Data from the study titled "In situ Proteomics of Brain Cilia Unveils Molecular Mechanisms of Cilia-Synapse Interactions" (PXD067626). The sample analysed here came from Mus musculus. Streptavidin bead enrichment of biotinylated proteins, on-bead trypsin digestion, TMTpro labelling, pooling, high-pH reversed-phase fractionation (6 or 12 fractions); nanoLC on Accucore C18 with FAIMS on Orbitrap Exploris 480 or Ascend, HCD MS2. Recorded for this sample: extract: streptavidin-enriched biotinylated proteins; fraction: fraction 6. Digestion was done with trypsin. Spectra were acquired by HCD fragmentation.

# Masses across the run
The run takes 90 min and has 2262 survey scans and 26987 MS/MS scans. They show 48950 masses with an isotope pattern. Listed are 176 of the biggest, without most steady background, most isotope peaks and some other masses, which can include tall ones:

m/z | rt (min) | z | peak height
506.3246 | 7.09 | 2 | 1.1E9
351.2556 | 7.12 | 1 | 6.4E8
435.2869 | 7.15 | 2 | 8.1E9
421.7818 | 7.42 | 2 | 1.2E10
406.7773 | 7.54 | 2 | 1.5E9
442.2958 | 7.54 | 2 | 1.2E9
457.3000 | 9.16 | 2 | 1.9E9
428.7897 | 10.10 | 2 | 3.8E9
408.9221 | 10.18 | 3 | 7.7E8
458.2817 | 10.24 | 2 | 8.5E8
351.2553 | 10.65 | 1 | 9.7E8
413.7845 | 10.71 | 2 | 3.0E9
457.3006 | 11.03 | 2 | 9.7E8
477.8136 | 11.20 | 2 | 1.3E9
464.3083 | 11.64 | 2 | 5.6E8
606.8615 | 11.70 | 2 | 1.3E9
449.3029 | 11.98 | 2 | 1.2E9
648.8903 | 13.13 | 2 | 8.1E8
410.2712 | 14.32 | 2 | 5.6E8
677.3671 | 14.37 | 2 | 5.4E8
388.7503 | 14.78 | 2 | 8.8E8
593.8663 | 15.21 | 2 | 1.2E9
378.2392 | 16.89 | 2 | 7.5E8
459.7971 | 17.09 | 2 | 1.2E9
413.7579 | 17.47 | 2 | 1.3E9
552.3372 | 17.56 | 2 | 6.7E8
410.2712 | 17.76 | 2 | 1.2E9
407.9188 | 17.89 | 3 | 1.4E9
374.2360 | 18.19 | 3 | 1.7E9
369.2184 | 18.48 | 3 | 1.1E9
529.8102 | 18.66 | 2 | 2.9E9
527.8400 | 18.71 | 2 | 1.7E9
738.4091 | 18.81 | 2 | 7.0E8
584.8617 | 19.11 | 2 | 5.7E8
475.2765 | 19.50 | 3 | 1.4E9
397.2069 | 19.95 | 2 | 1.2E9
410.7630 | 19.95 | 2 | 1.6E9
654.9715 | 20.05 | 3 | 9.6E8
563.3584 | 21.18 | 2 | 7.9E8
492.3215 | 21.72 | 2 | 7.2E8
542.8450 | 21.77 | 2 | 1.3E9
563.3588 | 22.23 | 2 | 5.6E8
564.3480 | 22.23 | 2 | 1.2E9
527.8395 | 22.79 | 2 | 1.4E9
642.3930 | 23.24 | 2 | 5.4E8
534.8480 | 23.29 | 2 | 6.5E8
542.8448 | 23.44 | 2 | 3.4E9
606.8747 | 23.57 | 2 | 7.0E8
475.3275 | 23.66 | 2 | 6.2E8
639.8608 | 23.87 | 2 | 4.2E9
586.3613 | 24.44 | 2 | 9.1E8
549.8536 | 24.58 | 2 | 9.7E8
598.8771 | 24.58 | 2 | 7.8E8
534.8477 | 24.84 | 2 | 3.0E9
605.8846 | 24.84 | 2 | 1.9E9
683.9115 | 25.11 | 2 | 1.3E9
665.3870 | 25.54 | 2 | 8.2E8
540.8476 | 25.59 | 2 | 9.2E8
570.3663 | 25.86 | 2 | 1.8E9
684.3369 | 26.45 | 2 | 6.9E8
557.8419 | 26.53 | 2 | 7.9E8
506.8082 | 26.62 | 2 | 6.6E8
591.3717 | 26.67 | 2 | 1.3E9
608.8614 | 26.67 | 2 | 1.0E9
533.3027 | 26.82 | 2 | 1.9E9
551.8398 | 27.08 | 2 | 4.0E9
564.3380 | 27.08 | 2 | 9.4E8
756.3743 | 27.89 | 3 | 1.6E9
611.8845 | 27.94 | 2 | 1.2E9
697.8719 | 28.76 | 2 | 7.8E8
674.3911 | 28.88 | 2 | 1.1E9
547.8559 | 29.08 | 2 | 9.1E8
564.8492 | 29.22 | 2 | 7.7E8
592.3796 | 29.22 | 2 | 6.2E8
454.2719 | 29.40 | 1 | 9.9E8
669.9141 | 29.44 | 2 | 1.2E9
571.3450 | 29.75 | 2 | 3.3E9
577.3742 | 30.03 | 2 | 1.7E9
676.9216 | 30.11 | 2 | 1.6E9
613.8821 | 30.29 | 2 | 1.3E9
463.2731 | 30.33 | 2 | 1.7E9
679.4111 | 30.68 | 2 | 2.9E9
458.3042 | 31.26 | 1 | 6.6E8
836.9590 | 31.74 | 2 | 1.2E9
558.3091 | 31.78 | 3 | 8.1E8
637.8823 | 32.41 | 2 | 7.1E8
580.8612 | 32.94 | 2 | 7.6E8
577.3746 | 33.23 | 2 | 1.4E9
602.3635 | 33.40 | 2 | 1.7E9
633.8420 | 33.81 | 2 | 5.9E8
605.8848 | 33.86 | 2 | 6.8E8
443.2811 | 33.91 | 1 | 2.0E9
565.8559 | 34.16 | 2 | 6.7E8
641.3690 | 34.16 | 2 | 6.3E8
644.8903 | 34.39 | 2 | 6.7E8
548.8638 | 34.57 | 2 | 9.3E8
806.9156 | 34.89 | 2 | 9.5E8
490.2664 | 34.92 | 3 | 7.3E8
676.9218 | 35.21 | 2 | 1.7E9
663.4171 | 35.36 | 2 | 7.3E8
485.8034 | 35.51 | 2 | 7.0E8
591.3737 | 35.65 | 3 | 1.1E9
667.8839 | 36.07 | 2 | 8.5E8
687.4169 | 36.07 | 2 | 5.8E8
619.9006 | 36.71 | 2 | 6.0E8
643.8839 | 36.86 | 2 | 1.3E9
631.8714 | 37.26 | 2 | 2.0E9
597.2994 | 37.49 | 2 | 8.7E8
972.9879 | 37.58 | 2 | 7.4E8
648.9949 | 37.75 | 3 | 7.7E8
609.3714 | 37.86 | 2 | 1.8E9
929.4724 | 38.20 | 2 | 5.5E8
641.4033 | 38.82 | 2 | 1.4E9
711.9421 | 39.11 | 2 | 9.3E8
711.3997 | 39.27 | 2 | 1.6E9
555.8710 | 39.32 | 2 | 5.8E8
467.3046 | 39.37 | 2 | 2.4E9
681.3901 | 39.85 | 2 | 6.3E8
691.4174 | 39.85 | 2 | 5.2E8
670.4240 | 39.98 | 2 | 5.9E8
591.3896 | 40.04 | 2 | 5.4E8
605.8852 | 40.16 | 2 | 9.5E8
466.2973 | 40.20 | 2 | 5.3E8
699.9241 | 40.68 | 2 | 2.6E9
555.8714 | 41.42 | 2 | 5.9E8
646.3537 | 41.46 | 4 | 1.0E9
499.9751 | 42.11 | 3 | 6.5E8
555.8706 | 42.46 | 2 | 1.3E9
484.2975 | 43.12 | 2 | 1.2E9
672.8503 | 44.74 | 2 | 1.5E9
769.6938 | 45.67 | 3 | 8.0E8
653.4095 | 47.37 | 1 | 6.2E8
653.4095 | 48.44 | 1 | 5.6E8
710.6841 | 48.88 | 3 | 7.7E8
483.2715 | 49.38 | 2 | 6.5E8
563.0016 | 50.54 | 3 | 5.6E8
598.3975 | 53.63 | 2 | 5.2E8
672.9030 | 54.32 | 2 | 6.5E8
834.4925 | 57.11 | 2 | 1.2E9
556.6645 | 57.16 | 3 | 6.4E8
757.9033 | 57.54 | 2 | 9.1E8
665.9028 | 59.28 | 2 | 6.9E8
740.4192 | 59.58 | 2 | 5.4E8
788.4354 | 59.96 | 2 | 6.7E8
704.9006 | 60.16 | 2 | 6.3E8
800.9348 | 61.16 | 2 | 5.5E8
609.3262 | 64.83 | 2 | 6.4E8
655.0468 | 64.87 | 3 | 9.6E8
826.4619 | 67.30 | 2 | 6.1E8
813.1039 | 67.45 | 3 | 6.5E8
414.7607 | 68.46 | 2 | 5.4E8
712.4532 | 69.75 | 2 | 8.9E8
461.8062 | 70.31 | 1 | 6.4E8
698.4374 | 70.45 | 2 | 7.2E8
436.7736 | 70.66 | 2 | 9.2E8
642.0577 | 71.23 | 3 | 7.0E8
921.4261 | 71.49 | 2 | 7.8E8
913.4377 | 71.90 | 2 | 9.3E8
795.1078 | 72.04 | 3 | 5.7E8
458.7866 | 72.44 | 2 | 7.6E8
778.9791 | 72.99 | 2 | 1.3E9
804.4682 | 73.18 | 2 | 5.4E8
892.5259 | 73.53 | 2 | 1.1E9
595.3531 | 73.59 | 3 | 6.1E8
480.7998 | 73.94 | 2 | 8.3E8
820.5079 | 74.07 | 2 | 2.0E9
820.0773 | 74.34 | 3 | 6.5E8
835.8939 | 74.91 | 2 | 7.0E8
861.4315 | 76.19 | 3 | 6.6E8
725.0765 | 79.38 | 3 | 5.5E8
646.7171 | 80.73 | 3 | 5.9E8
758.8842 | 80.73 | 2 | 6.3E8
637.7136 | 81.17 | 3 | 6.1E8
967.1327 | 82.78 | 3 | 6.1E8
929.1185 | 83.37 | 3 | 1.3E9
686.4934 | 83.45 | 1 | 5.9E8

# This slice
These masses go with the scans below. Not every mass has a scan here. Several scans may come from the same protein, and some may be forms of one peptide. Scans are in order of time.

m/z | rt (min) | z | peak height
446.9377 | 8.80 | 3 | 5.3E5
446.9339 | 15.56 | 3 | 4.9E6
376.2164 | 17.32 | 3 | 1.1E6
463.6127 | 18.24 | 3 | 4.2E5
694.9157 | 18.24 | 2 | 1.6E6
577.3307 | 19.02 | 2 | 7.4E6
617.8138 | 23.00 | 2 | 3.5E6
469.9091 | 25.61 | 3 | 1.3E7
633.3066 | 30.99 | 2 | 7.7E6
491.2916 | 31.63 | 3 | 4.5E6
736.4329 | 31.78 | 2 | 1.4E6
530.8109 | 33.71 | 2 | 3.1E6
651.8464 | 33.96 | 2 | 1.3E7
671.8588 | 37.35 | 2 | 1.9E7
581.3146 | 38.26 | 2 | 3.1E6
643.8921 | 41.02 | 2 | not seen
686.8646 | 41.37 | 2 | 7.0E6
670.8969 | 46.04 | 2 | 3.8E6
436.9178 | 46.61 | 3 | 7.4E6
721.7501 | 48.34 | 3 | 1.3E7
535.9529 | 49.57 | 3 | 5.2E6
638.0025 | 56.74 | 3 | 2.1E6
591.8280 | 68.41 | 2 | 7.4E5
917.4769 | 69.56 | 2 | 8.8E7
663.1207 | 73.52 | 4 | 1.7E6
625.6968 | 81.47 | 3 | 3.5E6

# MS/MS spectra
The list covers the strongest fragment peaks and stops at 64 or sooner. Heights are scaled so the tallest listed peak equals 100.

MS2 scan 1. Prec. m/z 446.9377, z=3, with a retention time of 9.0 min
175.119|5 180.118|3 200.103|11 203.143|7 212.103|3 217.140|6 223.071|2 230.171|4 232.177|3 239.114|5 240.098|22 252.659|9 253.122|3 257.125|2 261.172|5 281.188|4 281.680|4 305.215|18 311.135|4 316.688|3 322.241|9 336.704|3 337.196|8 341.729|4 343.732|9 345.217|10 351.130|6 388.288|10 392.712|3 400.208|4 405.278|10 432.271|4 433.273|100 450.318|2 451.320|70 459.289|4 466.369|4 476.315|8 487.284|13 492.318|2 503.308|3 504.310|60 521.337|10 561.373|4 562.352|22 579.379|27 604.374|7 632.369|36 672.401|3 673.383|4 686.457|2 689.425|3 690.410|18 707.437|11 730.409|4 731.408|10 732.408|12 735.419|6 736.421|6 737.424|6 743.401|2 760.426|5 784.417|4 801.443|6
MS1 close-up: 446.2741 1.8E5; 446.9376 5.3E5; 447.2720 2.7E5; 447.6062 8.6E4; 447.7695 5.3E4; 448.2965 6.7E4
Potential peptides:
* (tmtpro)-QAQQAGK(tmtpro) | 0.99
What each peak is: 200.103 = AQ internal; 257.125 = QQ internal; 281.680 = y3-17(2+); 305.215 = whole tag; 405.278 = a1; 433.273 = b1; 451.320 = y1; 476.315 = a2; 487.284 = b2-17; 504.310 = b2; 562.352 = y3-17; 579.379 = y3; 604.374 = a3; 632.369 = b3; 689.425 = y4-18; 690.410 = y4-17; 707.437 = y4; 743.401 = b4-17; 760.426 = b4

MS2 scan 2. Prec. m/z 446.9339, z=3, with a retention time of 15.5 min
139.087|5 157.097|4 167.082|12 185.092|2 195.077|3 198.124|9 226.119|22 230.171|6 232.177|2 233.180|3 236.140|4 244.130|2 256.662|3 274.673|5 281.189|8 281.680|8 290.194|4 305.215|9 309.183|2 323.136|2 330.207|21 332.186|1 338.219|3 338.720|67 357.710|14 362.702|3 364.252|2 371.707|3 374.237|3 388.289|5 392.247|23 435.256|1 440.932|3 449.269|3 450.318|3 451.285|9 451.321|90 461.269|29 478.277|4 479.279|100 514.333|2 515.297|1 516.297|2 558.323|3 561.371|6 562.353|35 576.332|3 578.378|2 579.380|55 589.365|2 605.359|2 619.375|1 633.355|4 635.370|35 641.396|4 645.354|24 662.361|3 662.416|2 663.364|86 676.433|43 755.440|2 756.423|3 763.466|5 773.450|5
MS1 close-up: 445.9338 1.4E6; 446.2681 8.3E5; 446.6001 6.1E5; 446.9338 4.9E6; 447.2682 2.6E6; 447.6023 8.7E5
Potential peptides:
* (tmtpro)-SSPSPQK(tmtpro) | 0.99
What each peak is: 157.097 = SP-28 internal; 167.082 = SP-18 internal; 185.092 = SP internal; 198.124 = PQ-28 internal; 226.119 = PQ internal; 281.680 = y2-17(2+); 290.194 = y2(2+); 305.215 = whole tag; 330.207 = y3-17(2+); 338.720 = y3(2+); 364.252 = a1; 392.247 = b1; 440.932 = prec-18(3+); 451.285 = a2; 451.321 = y1; 461.269 = b2-18; 479.279 = b2; 558.323 = b3-18; 561.371 = y2-18; 562.353 = y2-17; 576.332 = b3; 579.380 = y2; 635.370 = a4; 645.354 = b4-18; 663.364 = b4; 676.433 = y3; 763.466 = y4

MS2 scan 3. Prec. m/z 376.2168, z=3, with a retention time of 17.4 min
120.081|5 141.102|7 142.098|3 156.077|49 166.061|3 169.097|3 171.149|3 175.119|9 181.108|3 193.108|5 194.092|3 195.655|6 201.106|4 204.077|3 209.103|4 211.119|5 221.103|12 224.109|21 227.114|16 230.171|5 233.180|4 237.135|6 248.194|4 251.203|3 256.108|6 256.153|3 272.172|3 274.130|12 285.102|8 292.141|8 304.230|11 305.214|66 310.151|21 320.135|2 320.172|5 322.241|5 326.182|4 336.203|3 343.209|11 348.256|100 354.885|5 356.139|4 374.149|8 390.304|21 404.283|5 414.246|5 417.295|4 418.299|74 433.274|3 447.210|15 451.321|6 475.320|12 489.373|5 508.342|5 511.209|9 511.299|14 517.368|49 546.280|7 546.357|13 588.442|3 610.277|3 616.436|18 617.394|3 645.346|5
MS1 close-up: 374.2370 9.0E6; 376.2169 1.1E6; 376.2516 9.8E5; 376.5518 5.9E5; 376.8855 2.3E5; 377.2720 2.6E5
Potential peptides:
* (tmtpro)-IVVHM(ox)AH | 0.99
What each peak is: 156.077 = y1; 209.103 = y2-18; 224.109 = y4-64(2+); 227.114 = y2; 256.108 = y4(2+); 305.214 = whole tag; 310.151 = y3-64; 336.203 = VVH internal; 354.885 = prec-64(3+); 356.139 = y3-18; 374.149 = y3; 390.304 = a1; 418.299 = b1; 447.210 = y4-64; 489.373 = a2; 511.209 = y4; 517.368 = b2; 546.280 = y5-64; 588.442 = a3; 610.277 = y5; 616.436 = b3; 645.346 = y6-64

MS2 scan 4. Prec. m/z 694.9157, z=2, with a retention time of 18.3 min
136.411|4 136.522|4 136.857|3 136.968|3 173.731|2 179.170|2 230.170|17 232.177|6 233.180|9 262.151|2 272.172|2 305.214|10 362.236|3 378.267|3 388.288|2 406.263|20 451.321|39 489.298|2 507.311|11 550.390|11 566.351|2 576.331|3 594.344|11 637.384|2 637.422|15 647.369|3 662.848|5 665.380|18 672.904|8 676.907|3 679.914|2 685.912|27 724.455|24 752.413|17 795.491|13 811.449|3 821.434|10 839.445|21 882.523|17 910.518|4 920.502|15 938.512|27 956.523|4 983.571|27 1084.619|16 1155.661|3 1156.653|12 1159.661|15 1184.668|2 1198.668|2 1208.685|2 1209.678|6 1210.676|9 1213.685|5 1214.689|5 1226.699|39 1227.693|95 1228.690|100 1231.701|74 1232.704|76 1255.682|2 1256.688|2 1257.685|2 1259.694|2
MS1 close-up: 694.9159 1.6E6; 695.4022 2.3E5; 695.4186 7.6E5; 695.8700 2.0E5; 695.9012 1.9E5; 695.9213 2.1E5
Potential peptides:
* (tmtpro)-TTSASSVK(tmtpro) | 0.99
What each peak is: 305.214 = whole tag; 378.267 = a1; 406.263 = b1; 451.321 = y1; 489.298 = b2-18; 507.311 = b2; 550.390 = y2; 566.351 = a3; 576.331 = b3-18; 594.344 = b3; 637.384 = a4; 637.422 = y3; 647.369 = b4-18; 665.380 = b4; 685.912 = prec-18(2+); 724.455 = y4; 752.413 = b5; 795.491 = y5; 811.449 = a6; 821.434 = b6-18; 839.445 = b6; 882.523 = y6; 910.518 = a7; 920.502 = b7-18; 938.512 = b7; 983.571 = y7

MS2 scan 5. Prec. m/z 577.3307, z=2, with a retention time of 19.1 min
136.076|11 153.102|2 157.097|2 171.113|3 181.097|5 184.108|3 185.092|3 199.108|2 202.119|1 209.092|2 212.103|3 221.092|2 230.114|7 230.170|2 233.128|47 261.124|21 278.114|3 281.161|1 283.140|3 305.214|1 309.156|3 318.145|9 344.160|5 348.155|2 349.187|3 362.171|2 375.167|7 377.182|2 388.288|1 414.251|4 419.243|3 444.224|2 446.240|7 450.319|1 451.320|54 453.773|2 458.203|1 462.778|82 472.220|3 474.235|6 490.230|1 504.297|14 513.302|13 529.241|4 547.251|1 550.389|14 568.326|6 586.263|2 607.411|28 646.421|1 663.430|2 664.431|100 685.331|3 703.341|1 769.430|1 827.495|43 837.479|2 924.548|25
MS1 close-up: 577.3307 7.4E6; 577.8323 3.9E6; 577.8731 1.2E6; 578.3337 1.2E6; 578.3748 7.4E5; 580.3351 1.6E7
Potential peptides:
* GATPYGGVK(tmtpro) | 0.99
What each peak is: 136.076 = imm. Y; 157.097 = GV internal; 171.113 = TP-28 internal; 181.097 = TP-18 internal; 199.108 = TP internal; 202.119 = a3; 212.103 = b3-18; 221.092 = YG internal; 230.114 = b3; 233.128 = PY-28 internal; 261.124 = PY internal; 278.114 = YGG internal; 305.214 = whole tag; 309.156 = b4-18; 318.145 = PYG internal; 344.160 = TPY-18 internal; 362.171 = TPY internal; 375.167 = PYGG internal; 377.182 = YGGV internal; 414.251 = y5(2+); 451.320 = y1; 462.778 = y6(2+); 472.220 = b5-18; 474.235 = PYGGV internal; 490.230 = b5; 504.297 = y7-18(2+); 513.302 = y7(2+); 529.241 = b6-18; 547.251 = b6; 550.389 = y2; 568.326 = prec-18(2+); 586.263 = b7-18; 607.411 = y3; 646.421 = y4-18; 664.431 = y4; 685.331 = b8-18; 703.341 = b8; 827.495 = y5; 924.548 = y6

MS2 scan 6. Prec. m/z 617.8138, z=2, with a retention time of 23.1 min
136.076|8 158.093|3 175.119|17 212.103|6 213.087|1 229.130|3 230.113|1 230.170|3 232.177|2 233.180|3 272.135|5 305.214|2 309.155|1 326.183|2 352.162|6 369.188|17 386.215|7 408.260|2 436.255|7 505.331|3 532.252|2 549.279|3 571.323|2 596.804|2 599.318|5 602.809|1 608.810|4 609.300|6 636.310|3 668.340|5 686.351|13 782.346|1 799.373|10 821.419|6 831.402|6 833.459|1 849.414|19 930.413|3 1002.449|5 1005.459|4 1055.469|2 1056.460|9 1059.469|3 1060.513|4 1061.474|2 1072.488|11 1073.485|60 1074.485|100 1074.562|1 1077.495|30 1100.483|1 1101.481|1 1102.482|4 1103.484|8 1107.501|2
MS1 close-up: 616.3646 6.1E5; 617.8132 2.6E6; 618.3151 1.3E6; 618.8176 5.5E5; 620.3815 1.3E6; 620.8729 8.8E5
Potential peptides:
* (tmtpro)-MYSYPNR | 0.99
What each peak is: 136.076 = imm. Y; 158.093 = y1-17; 175.119 = y1; 272.135 = y2-17; 305.214 = whole tag; 369.188 = y3-17; 386.215 = y3; 408.260 = a1; 436.255 = b1; 532.252 = y4-17; 549.279 = y4; 571.323 = a2; 599.318 = b2; 608.810 = prec-18(2+); 609.300 = prec-17(2+); 636.310 = y5; 668.340 = b3-18; 686.351 = b3; 782.346 = y6-17; 799.373 = y6; 821.419 = a4; 831.402 = b4-18; 849.414 = b4; 1060.513 = b6

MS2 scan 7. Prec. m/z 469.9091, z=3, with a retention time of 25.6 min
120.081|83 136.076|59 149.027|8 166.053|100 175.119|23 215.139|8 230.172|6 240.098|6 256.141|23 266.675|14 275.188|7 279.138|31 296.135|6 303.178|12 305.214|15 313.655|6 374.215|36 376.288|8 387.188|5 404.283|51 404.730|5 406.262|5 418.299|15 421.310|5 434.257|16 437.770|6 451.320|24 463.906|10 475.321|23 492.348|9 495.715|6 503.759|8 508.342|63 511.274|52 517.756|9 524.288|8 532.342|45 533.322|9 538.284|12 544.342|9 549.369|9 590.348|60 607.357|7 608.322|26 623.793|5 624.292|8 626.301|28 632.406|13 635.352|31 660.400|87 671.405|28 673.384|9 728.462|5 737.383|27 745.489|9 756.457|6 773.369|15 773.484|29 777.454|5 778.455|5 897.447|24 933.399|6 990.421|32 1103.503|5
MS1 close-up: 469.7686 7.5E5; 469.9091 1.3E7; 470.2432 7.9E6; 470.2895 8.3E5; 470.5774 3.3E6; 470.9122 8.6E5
Potential peptides:
* (tmtpro)-LGC(cam)FDHAQR | 0.99
What each peak is: 120.081 = imm. F; 175.119 = y1; 256.141 = y4(2+); 303.178 = y2; 305.214 = whole tag; 313.655 = y5(2+); 374.215 = y3; 387.188 = y6(2+); 418.299 = b1; 463.906 = prec-18(3+); 475.321 = b2; 495.715 = y8(2+); 511.274 = y4; 517.756 = b6(2+); 607.357 = a3; 626.301 = y5; 635.352 = b3; 773.369 = y6; 897.447 = b5; 933.399 = y7; 990.421 = y8

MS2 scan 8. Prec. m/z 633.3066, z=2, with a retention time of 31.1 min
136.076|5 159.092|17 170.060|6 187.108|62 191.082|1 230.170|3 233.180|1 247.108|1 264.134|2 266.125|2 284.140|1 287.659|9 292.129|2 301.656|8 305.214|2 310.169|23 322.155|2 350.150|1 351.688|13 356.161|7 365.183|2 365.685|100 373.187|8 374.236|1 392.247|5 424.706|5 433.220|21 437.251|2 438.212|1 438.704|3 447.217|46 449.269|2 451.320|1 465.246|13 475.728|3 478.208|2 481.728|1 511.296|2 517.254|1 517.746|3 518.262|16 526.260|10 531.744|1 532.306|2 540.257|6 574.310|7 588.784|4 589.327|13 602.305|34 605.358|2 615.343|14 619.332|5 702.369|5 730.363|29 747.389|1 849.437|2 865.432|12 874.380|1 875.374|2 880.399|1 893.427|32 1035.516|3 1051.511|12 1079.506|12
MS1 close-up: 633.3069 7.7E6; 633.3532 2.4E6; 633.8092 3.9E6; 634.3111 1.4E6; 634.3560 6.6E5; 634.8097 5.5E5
Potential peptides:
* (tmtpro)-C(cam)HQYWPA | 0.98
What each peak is: 136.076 = imm. Y; 159.092 = imm. W; 187.108 = y2; 264.134 = QY-28 internal; 266.125 = HQ internal; 284.140 = WP internal; 292.129 = QY internal; 305.214 = whole tag; 322.155 = YW-28 internal; 350.150 = YW internal; 373.187 = y3; 437.251 = a1; 438.212 = b4-18(2+); 438.704 = b4-17(2+); 447.217 = b4(2+); 465.246 = b1; 478.208 = QYW internal; 531.744 = b5-17(2+); 540.257 = b5(2+); 574.310 = a2; 588.784 = b6(2+); 602.305 = b2; 702.369 = a3; 730.363 = b3; 865.432 = a4; 893.427 = b4; 1051.511 = a5; 1079.506 = b5

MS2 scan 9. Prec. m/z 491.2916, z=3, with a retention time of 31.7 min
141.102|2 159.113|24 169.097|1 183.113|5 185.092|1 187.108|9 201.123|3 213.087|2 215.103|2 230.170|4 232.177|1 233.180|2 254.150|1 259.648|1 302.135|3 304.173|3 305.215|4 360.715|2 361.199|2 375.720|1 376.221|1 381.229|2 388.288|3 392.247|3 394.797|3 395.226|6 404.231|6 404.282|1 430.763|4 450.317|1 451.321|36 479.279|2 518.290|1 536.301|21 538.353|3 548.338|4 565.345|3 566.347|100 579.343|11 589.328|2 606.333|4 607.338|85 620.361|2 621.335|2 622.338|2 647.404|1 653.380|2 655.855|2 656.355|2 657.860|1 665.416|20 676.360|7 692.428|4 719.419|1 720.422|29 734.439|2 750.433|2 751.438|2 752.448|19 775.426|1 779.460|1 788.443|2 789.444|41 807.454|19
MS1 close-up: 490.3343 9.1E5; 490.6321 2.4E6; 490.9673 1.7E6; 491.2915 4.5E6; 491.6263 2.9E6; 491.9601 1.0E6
Potential peptides:
* (tmtpro)-SSGALSVDK(tmtpro) | 0.99
What each peak is: 159.113 = SV-28 internal; 169.097 = SV-18 internal; 183.113 = LS-18 internal; 187.108 = SV internal; 201.123 = LS internal; 215.103 = VD internal; 302.135 = SVD internal; 305.215 = whole tag; 392.247 = b1; 451.321 = y1; 479.279 = b2; 518.290 = b3-18; 536.301 = b3; 548.338 = y2-18; 566.347 = y2; 579.343 = a4; 589.328 = b4-18; 607.338 = b4; 647.404 = y3-18; 665.416 = y3; 692.428 = a5; 720.422 = b5; 734.439 = y4-18; 752.448 = y4; 779.460 = a6; 789.444 = b6-18; 807.454 = b6

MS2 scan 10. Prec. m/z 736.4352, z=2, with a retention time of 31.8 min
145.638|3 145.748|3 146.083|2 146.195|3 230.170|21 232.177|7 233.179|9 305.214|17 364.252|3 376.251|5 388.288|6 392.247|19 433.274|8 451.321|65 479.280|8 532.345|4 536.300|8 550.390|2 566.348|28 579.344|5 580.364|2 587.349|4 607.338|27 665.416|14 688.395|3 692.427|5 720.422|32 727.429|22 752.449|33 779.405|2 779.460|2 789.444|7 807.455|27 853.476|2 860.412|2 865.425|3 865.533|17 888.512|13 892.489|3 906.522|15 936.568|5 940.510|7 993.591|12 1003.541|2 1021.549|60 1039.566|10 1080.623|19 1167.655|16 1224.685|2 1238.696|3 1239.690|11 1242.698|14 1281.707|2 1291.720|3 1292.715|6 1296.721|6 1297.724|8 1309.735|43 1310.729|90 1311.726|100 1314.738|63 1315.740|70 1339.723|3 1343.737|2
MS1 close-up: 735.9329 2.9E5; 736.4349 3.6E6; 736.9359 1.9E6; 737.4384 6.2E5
The same neutral mass as scan 9, in a different charge state and at about the same time. Shared peaks include that scan's b3, b4, b5, b6, y1, y2, y3 and y4.
Potential peptides:
* (tmtpro)-SSGALSVDK(tmtpro) | 0.99
What each peak is: 305.214 = whole tag; 364.252 = a1; 392.247 = b1; 433.274 = y5(2+); 451.321 = y1; 479.280 = b2; 536.300 = b3; 566.348 = y2; 579.344 = a4; 607.338 = b4; 665.416 = y3; 692.427 = a5; 720.422 = b5; 727.429 = prec-18(2+); 752.449 = y4; 779.460 = a6; 789.444 = b6-18; 807.455 = b6; 865.533 = y5; 888.512 = b7-18; 906.522 = b7; 936.568 = y6; 993.591 = y7; 1003.541 = b8-18; 1021.549 = b8; 1080.623 = y8

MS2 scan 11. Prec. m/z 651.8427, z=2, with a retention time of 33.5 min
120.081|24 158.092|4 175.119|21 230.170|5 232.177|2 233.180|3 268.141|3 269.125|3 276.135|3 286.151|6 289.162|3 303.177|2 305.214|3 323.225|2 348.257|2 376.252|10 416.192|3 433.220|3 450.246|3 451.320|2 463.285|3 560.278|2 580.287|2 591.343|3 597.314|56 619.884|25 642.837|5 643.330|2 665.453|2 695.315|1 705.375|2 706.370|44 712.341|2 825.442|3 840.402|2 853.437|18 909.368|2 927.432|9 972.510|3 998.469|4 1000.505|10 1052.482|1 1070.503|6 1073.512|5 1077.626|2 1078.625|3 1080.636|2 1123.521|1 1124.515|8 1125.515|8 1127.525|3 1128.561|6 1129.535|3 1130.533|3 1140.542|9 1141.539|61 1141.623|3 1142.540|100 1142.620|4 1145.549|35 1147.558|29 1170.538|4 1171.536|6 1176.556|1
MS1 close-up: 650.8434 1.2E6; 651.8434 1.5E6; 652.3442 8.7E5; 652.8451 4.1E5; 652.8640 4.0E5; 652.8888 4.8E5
Potential peptides:
* (tmtpro)-ASQDFFQR | 0.99
What each peak is: 120.081 = imm. F; 158.092 = y1-17; 175.119 = y1; 286.151 = y2-17; 303.177 = y2; 305.214 = whole tag; 348.257 = a1; 376.252 = b1; 433.220 = y3-17; 450.246 = y3; 463.285 = b2; 580.287 = y4-17; 591.343 = b3; 597.314 = y4; 642.837 = prec-18(2+); 643.330 = prec-17(2+); 695.315 = y5-17; 706.370 = b4; 712.341 = y5; 825.442 = a5; 840.402 = y6; 853.437 = b5; 927.432 = y7; 972.510 = a6; 1000.505 = b6; 1128.561 = b7

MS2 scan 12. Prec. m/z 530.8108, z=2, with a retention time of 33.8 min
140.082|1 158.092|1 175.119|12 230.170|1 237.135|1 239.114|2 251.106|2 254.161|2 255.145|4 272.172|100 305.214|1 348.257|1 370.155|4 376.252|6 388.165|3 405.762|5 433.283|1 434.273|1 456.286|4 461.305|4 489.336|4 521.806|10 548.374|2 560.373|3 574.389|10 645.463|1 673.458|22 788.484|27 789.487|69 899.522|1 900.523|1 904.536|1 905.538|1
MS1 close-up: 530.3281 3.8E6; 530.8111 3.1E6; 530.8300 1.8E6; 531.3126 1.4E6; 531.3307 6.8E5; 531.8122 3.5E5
Potential peptides:
* (tmtpro)-GVIVHTM | 0.98
What each peak is: 251.106 = y2; 305.214 = whole tag; 370.155 = y3-18; 388.165 = y3; 405.762 = b5(2+); 456.286 = b6(2+); 461.305 = b2; 521.806 = prec-18(2+); 574.389 = b3; 645.463 = a4; 673.458 = b4

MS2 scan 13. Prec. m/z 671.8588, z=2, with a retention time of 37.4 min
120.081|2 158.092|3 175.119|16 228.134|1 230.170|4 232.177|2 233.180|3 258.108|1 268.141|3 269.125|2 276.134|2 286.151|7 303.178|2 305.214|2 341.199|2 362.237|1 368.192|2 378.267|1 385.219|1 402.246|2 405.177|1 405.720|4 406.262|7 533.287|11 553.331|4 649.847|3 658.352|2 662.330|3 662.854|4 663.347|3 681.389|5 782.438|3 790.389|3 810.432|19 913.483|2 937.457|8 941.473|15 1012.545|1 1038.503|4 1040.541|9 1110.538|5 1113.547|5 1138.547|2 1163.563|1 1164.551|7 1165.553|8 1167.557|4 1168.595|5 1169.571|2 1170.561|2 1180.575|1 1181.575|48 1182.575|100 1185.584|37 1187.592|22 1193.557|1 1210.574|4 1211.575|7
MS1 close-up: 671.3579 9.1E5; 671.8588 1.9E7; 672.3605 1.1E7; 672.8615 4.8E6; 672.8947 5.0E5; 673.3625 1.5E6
Potential peptides:
* (tmtpro)-TFQEMVQR | 0.99
What each peak is: 120.081 = imm. F; 158.092 = y1-17; 175.119 = y1; 286.151 = y2-17; 303.178 = y2; 305.214 = whole tag; 378.267 = a1; 385.219 = y3-17; 402.246 = y3; 405.177 = FQE internal; 406.262 = b1; 533.287 = y4; 553.331 = b2; 662.330 = y5; 662.854 = prec-18(2+); 663.347 = prec-17(2+); 681.389 = b3; 782.438 = a4; 790.389 = y6; 810.432 = b4; 913.483 = a5; 937.457 = y7; 941.473 = b5; 1012.545 = a6; 1040.541 = b6; 1168.595 = b7

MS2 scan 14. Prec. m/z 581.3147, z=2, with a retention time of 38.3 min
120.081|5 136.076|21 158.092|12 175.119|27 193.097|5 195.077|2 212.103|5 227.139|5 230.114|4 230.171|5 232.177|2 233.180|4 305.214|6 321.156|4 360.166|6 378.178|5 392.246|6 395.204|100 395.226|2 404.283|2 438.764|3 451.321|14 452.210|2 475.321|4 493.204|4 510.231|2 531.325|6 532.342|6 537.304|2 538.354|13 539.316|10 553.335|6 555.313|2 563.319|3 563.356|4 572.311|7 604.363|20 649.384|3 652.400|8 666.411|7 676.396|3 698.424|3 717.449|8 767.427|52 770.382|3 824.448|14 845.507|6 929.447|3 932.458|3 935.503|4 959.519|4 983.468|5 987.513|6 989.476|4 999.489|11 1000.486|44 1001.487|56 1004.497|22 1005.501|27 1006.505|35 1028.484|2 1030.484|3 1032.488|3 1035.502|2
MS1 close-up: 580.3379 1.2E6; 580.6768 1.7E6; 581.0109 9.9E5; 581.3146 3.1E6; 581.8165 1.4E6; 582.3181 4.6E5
Potential peptides:
* (tmtpro)-SFIDGYR | 0.50
* (tmtpro)-SFLDGYR | 0.50
I/L variants: identical fragment masses.
What each peak is for the leading candidate: 120.081 = imm. F; 136.076 = imm. Y; 158.092 = y1-17; 175.119 = y1; 305.214 = whole tag; 321.156 = y2-17; 378.178 = y3-17; 392.246 = b1; 395.204 = y3; 493.204 = y4-17; 510.231 = y4; 539.316 = b2; 572.311 = prec-18(2+); 652.400 = b3; 767.427 = b4; 770.382 = y6; 824.448 = b5; 959.519 = a6; 987.513 = b6

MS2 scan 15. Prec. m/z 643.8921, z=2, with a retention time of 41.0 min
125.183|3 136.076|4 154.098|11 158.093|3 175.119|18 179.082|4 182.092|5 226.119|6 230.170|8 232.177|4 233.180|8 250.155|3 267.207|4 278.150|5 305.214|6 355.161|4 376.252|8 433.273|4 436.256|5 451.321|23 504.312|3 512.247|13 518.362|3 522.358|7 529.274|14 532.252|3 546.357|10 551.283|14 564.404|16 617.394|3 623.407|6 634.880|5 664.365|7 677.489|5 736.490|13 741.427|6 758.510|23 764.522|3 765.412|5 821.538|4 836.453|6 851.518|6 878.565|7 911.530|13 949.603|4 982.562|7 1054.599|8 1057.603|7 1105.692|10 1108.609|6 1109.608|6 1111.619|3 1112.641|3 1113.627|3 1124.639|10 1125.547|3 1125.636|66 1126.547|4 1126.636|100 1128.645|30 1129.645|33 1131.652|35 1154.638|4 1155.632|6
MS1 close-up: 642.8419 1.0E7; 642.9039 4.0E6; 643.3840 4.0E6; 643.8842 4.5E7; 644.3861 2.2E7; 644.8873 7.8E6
Potential peptides:
* (tmtpro)-AGLVIPQER | 0.60
What each peak is: 158.093 = y1-17; 175.119 = y1; 305.214 = whole tag; 376.252 = b1; 433.273 = b2; 512.247 = y4-17; 518.362 = a3; 529.274 = y4; 546.357 = b3; 634.880 = prec-18(2+); 741.427 = y6; 758.510 = b5; 911.530 = y8

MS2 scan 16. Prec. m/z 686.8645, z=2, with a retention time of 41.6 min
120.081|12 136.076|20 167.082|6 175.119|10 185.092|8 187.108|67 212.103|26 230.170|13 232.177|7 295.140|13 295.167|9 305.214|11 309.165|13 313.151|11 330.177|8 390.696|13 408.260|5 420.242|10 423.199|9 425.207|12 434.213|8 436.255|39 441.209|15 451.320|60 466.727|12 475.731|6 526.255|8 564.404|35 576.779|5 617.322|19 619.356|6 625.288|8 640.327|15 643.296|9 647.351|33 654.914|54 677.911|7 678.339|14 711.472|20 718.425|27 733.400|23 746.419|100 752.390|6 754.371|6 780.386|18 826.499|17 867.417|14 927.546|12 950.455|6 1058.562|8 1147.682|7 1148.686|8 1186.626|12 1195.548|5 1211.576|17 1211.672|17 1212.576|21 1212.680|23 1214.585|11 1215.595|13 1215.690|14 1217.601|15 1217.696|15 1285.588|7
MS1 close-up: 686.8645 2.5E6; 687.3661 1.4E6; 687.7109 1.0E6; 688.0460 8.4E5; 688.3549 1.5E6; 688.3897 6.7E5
Potential peptides:
* (tmtpro)-MPNVPNTQPA | 0.95
What each peak is: 187.108 = y2; 295.140 = PNT-18 internal; 305.214 = whole tag; 313.151 = PNT internal; 408.260 = a1; 436.255 = b1; 441.209 = PNTQ internal; 619.356 = a3; 647.351 = b3; 718.425 = a4; 746.419 = b4; 1058.562 = b7; 1186.626 = b8

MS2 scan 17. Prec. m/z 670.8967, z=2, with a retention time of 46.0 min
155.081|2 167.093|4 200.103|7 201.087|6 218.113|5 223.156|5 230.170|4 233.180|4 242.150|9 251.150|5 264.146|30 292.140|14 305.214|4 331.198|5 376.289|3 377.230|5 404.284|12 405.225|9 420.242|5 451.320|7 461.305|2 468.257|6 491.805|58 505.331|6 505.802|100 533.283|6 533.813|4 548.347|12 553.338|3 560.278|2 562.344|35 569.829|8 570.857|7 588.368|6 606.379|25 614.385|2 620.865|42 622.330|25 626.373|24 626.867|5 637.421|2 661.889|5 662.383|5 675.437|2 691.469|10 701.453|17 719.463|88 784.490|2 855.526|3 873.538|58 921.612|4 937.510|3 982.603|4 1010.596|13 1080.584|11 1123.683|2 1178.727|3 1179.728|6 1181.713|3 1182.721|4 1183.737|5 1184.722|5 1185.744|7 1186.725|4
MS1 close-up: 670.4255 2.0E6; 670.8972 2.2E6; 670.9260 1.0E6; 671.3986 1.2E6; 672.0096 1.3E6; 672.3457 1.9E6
Potential peptides:
* (tmtpro)-VTTLPGHIQA | 0.99
What each peak is: 155.081 = PG internal; 200.103 = y2-18; 201.087 = y2-17; 218.113 = y2; 223.156 = HI-28 internal; 242.150 = IQ internal; 251.150 = HI internal; 292.140 = PGH internal; 305.214 = whole tag; 331.198 = y3; 376.289 = a1; 404.284 = b1; 405.225 = LPGH internal; 468.257 = y4; 505.331 = b2; 505.802 = b7(2+); 533.283 = PGHIQ internal; 553.338 = b8-18(2+); 562.344 = b8(2+); 588.368 = b3-18; 606.379 = b3; 622.330 = y6; 626.373 = b9(2+); 661.889 = prec-18(2+); 662.383 = prec-17(2+); 691.469 = a4; 701.453 = b4-18; 719.463 = b4; 855.526 = b6-18; 873.538 = b6; 937.510 = y9; 982.603 = a7; 1010.596 = b7; 1123.683 = b8

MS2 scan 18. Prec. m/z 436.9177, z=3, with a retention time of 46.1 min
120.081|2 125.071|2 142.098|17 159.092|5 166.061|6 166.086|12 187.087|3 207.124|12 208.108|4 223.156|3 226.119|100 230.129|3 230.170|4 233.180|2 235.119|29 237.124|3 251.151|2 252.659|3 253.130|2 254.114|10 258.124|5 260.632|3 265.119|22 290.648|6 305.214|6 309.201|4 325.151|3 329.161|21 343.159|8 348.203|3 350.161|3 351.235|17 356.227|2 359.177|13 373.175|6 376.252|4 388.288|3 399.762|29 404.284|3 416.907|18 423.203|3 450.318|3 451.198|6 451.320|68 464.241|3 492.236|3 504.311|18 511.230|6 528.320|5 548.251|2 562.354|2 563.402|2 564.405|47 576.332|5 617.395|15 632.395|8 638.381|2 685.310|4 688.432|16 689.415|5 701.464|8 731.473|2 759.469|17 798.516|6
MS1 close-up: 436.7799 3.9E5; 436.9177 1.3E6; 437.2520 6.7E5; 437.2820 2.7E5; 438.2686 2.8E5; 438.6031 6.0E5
Potential peptides: unknown

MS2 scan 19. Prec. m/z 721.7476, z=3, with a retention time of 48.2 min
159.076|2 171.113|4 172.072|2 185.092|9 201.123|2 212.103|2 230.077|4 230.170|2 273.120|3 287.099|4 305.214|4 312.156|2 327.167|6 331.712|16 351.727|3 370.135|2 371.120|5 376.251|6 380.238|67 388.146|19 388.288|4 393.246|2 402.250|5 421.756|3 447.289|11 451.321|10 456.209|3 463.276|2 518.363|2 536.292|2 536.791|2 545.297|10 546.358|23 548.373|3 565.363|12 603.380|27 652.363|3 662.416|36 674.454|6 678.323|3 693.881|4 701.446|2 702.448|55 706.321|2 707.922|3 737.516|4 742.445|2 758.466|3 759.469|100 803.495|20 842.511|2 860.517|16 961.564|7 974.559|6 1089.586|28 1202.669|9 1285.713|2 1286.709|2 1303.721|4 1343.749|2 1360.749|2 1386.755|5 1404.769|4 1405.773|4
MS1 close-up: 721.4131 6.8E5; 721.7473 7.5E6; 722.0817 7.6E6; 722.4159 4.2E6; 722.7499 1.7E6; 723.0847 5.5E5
Potential peptides:
* (tmtpro)-AAVGVTGNDITTPPNK(tmtpro) | 0.99
What each peak is: 159.076 = TG internal; 171.113 = AV internal; 172.072 = GN internal; 201.123 = VT internal; 212.103 = PN internal; 230.077 = ND internal; 273.120 = TGN internal; 287.099 = GND internal; 305.214 = whole tag; 331.712 = y3(2+); 376.251 = b1; 380.238 = y4(2+); 388.146 = TGND internal; 421.756 = y5-18(2+); 447.289 = b2; 451.321 = y1; 518.363 = a3; 546.358 = b3; 565.363 = y2; 603.380 = b4; 652.363 = y9(2+); 662.416 = y3; 674.454 = a5; 702.448 = b5; 742.445 = y4-17; 759.469 = y4; 803.495 = b6; 842.511 = b7-18; 860.517 = b7; 961.564 = y6; 974.559 = b8; 1089.586 = b9; 1202.669 = b10; 1285.713 = b11-18; 1286.709 = b11-18 13C; 1303.721 = b11; 1360.749 = y10; 1386.755 = b12-18; 1404.769 = b12; 1405.773 = b12 13C

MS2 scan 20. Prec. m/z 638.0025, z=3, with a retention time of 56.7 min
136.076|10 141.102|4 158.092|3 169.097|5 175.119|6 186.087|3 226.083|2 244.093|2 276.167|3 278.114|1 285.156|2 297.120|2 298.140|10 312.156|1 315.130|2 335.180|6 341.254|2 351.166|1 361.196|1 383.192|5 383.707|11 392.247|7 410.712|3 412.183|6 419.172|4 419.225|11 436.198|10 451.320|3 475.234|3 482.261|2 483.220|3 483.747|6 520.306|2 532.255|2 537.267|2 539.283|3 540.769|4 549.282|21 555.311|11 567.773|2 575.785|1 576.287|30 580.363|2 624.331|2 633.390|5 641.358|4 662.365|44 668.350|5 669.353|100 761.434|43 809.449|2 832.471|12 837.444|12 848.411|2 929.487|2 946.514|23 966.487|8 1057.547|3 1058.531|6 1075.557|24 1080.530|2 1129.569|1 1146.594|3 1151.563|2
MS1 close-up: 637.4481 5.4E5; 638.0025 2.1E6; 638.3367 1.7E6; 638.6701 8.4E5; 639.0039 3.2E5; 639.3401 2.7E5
Potential peptides:
* (tmtpro)-SYNPAENAVLLC(cam)TR | 0.99
What each peak is: 136.076 = imm. Y; 141.102 = PA-28 internal; 158.092 = y1-17; 169.097 = PA internal; 175.119 = y1; 186.087 = NA internal; 226.083 = EN-18 internal; 244.093 = EN internal; 276.167 = y2; 278.114 = YN internal; 285.156 = NAV internal; 297.120 = AEN-18 internal; 298.140 = PAE internal; 315.130 = AEN internal; 392.247 = b1; 412.183 = NPAE internal; 419.172 = y3-17; 436.198 = y3; 483.220 = PAENA internal; 532.255 = y4-17; 549.282 = y4; 555.311 = b2; 641.358 = a3; 662.365 = y5; 669.353 = b3; 761.434 = y6; 809.449 = a5; 832.471 = y7; 837.444 = b5; 929.487 = y8-17; 946.514 = y8; 966.487 = b6; 1057.547 = y9-18; 1058.531 = y9-17; 1075.557 = y9; 1080.530 = b7; 1129.569 = y10-17; 1146.594 = y10; 1151.563 = b8

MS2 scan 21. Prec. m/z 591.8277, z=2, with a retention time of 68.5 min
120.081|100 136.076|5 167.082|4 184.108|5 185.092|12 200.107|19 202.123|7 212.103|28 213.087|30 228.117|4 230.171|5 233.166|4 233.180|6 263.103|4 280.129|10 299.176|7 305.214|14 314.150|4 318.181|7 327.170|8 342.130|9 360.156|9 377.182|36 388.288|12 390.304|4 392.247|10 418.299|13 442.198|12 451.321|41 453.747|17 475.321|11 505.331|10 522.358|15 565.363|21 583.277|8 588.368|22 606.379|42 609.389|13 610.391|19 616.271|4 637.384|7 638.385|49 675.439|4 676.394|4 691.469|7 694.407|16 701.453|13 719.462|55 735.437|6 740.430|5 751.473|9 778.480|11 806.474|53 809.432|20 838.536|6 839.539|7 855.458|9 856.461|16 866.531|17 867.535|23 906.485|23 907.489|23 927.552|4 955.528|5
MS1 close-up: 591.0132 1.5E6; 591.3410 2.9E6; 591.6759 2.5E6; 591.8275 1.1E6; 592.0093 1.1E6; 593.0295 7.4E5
Potential peptides:
* (tmtpro)-IGYPAPNF | 0.99
What each peak is: 120.081 = imm. F; 136.076 = imm. Y; 263.103 = y2-17; 280.129 = y2; 305.214 = whole tag; 360.156 = y3-17; 377.182 = y3; 390.304 = a1; 418.299 = b1; 475.321 = b2; 610.391 = a3; 638.385 = b3; 735.437 = b4; 778.480 = a5; 806.474 = b5

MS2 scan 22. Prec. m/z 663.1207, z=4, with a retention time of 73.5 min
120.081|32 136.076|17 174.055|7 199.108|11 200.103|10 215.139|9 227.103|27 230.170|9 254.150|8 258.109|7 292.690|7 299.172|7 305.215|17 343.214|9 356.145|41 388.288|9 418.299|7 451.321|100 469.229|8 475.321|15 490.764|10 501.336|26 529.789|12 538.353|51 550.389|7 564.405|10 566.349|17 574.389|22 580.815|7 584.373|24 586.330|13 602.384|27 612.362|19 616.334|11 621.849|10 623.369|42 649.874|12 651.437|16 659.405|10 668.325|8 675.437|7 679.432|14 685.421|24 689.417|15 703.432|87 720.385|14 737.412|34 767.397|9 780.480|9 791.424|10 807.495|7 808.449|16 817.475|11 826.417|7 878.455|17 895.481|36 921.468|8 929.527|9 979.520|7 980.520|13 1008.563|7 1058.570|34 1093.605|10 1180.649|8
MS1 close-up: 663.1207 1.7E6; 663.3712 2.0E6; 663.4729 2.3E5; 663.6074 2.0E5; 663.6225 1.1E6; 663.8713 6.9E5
Potential peptides:
* (tmtpro)-PVTTPEEIAQVATISANGDK(tmtpro) | 0.99
What each peak is: 199.108 = TP internal; 200.103 = AQ internal; 215.139 = TI internal; 227.103 = PE internal; 299.172 = AQV internal; 305.215 = whole tag; 356.145 = PEE internal; 451.321 = y1; 469.229 = PEEI internal; 501.336 = b2; 566.349 = y2; 574.389 = a3; 584.373 = b3-18; 602.384 = b3; 623.369 = y3; 668.325 = PEEIAQ internal; 675.437 = a4; 685.421 = b4-18; 703.432 = b4; 720.385 = y4-17; 737.412 = y4; 791.424 = y5-17; 808.449 = y5; 878.455 = y6-17; 895.481 = y6; 929.527 = b6; 1008.563 = y7; 1058.570 = b7; 1180.649 = y9

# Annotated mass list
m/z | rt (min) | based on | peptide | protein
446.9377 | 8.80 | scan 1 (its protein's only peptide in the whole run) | (tmtpro)-QAQQAGK(tmtpro) | Erh (rests on one peptide)
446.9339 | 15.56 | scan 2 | (tmtpro)-SSPSPQK(tmtpro) | Ap3d1
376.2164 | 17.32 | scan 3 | (tmtpro)-IVVHM(ox)AH | Acat1
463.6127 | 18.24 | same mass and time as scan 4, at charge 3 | (tmtpro)-TTSASSVK(tmtpro) | Map4
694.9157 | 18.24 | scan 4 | (tmtpro)-TTSASSVK(tmtpro) | Map4
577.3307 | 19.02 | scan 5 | GATPYGGVK(tmtpro) | Acat1
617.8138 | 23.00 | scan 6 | (tmtpro)-MYSYPNR | Copa
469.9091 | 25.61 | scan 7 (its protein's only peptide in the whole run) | (tmtpro)-LGC(cam)FDHAQR | Ube2o (rests on one peptide)
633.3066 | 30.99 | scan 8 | (tmtpro)-C(cam)HQYWPA | Ptprd (or a close relative)
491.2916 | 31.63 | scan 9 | (tmtpro)-SSGALSVDK(tmtpro) | Map4
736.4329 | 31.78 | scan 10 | (tmtpro)-SSGALSVDK(tmtpro) | Map4
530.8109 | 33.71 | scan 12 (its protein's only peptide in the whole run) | (tmtpro)-GVIVHTM | Acsl3 (rests on one peptide)
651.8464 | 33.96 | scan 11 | (tmtpro)-ASQDFFQR | Ap2a2
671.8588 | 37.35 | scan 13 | (tmtpro)-TFQEMVQR | Anapc2
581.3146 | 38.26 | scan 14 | (tmtpro)-SFIDGYR (I or L uncertain) | Ptprd (or a close relative)
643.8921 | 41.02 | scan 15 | (tmtpro)-AGLVIPQER (uncertain) | Mrpl45, if the peptide is right
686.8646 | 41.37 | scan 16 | (tmtpro)-MPNVPNTQPA | Scamp1
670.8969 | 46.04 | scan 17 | (tmtpro)-VTTLPGHIQA | Ap3d1
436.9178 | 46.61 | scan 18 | unlabelled | -
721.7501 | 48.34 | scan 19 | (tmtpro)-AAVGVTGNDITTPPNK(tmtpro) | Map4
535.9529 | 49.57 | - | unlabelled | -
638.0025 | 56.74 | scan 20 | (tmtpro)-SYNPAENAVLLC(cam)TR | Copa
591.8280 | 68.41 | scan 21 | (tmtpro)-IGYPAPNF | Prdx1
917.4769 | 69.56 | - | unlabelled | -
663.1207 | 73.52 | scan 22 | (tmtpro)-PVTTPEEIAQVATISANGDK(tmtpro) | Hspd1
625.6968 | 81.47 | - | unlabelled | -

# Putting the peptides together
- Scans 2 and 17: 2 peptides of AP-3 complex subunit delta-1 (Ap3d1, O54774). These scans cover residues 511-520 and 685-691 of its 1199 residues.
- Scans 3 and 5: 2 peptides of Acetyl-CoA acetyltransferase, mitochondrial (Acat1, Q8QZT1). These scans cover residues 163-171 and 391-397 of its 424 residues.
- Scans 4, 9, 10 and 19: 3 peptides of Microtubule-associated protein 4 (Map4, P27546). These scans cover residues 647-662, 836-843 and 871-879 of its 1125 residues.
- Scans 6 and 20: 2 peptides of Coatomer subunit alpha (Copa, Q8CIE6). These scans cover residues 369-382 and 979-985 of its 1224 residues.
- Scans 8 and 14: 2 peptides of Receptor-type tyrosine-protein phosphatase delta (Ptprd, Q64487). These scans cover residues 1703-1709 and 1754-1760 of its 1912 residues. Each could also come from a close relative.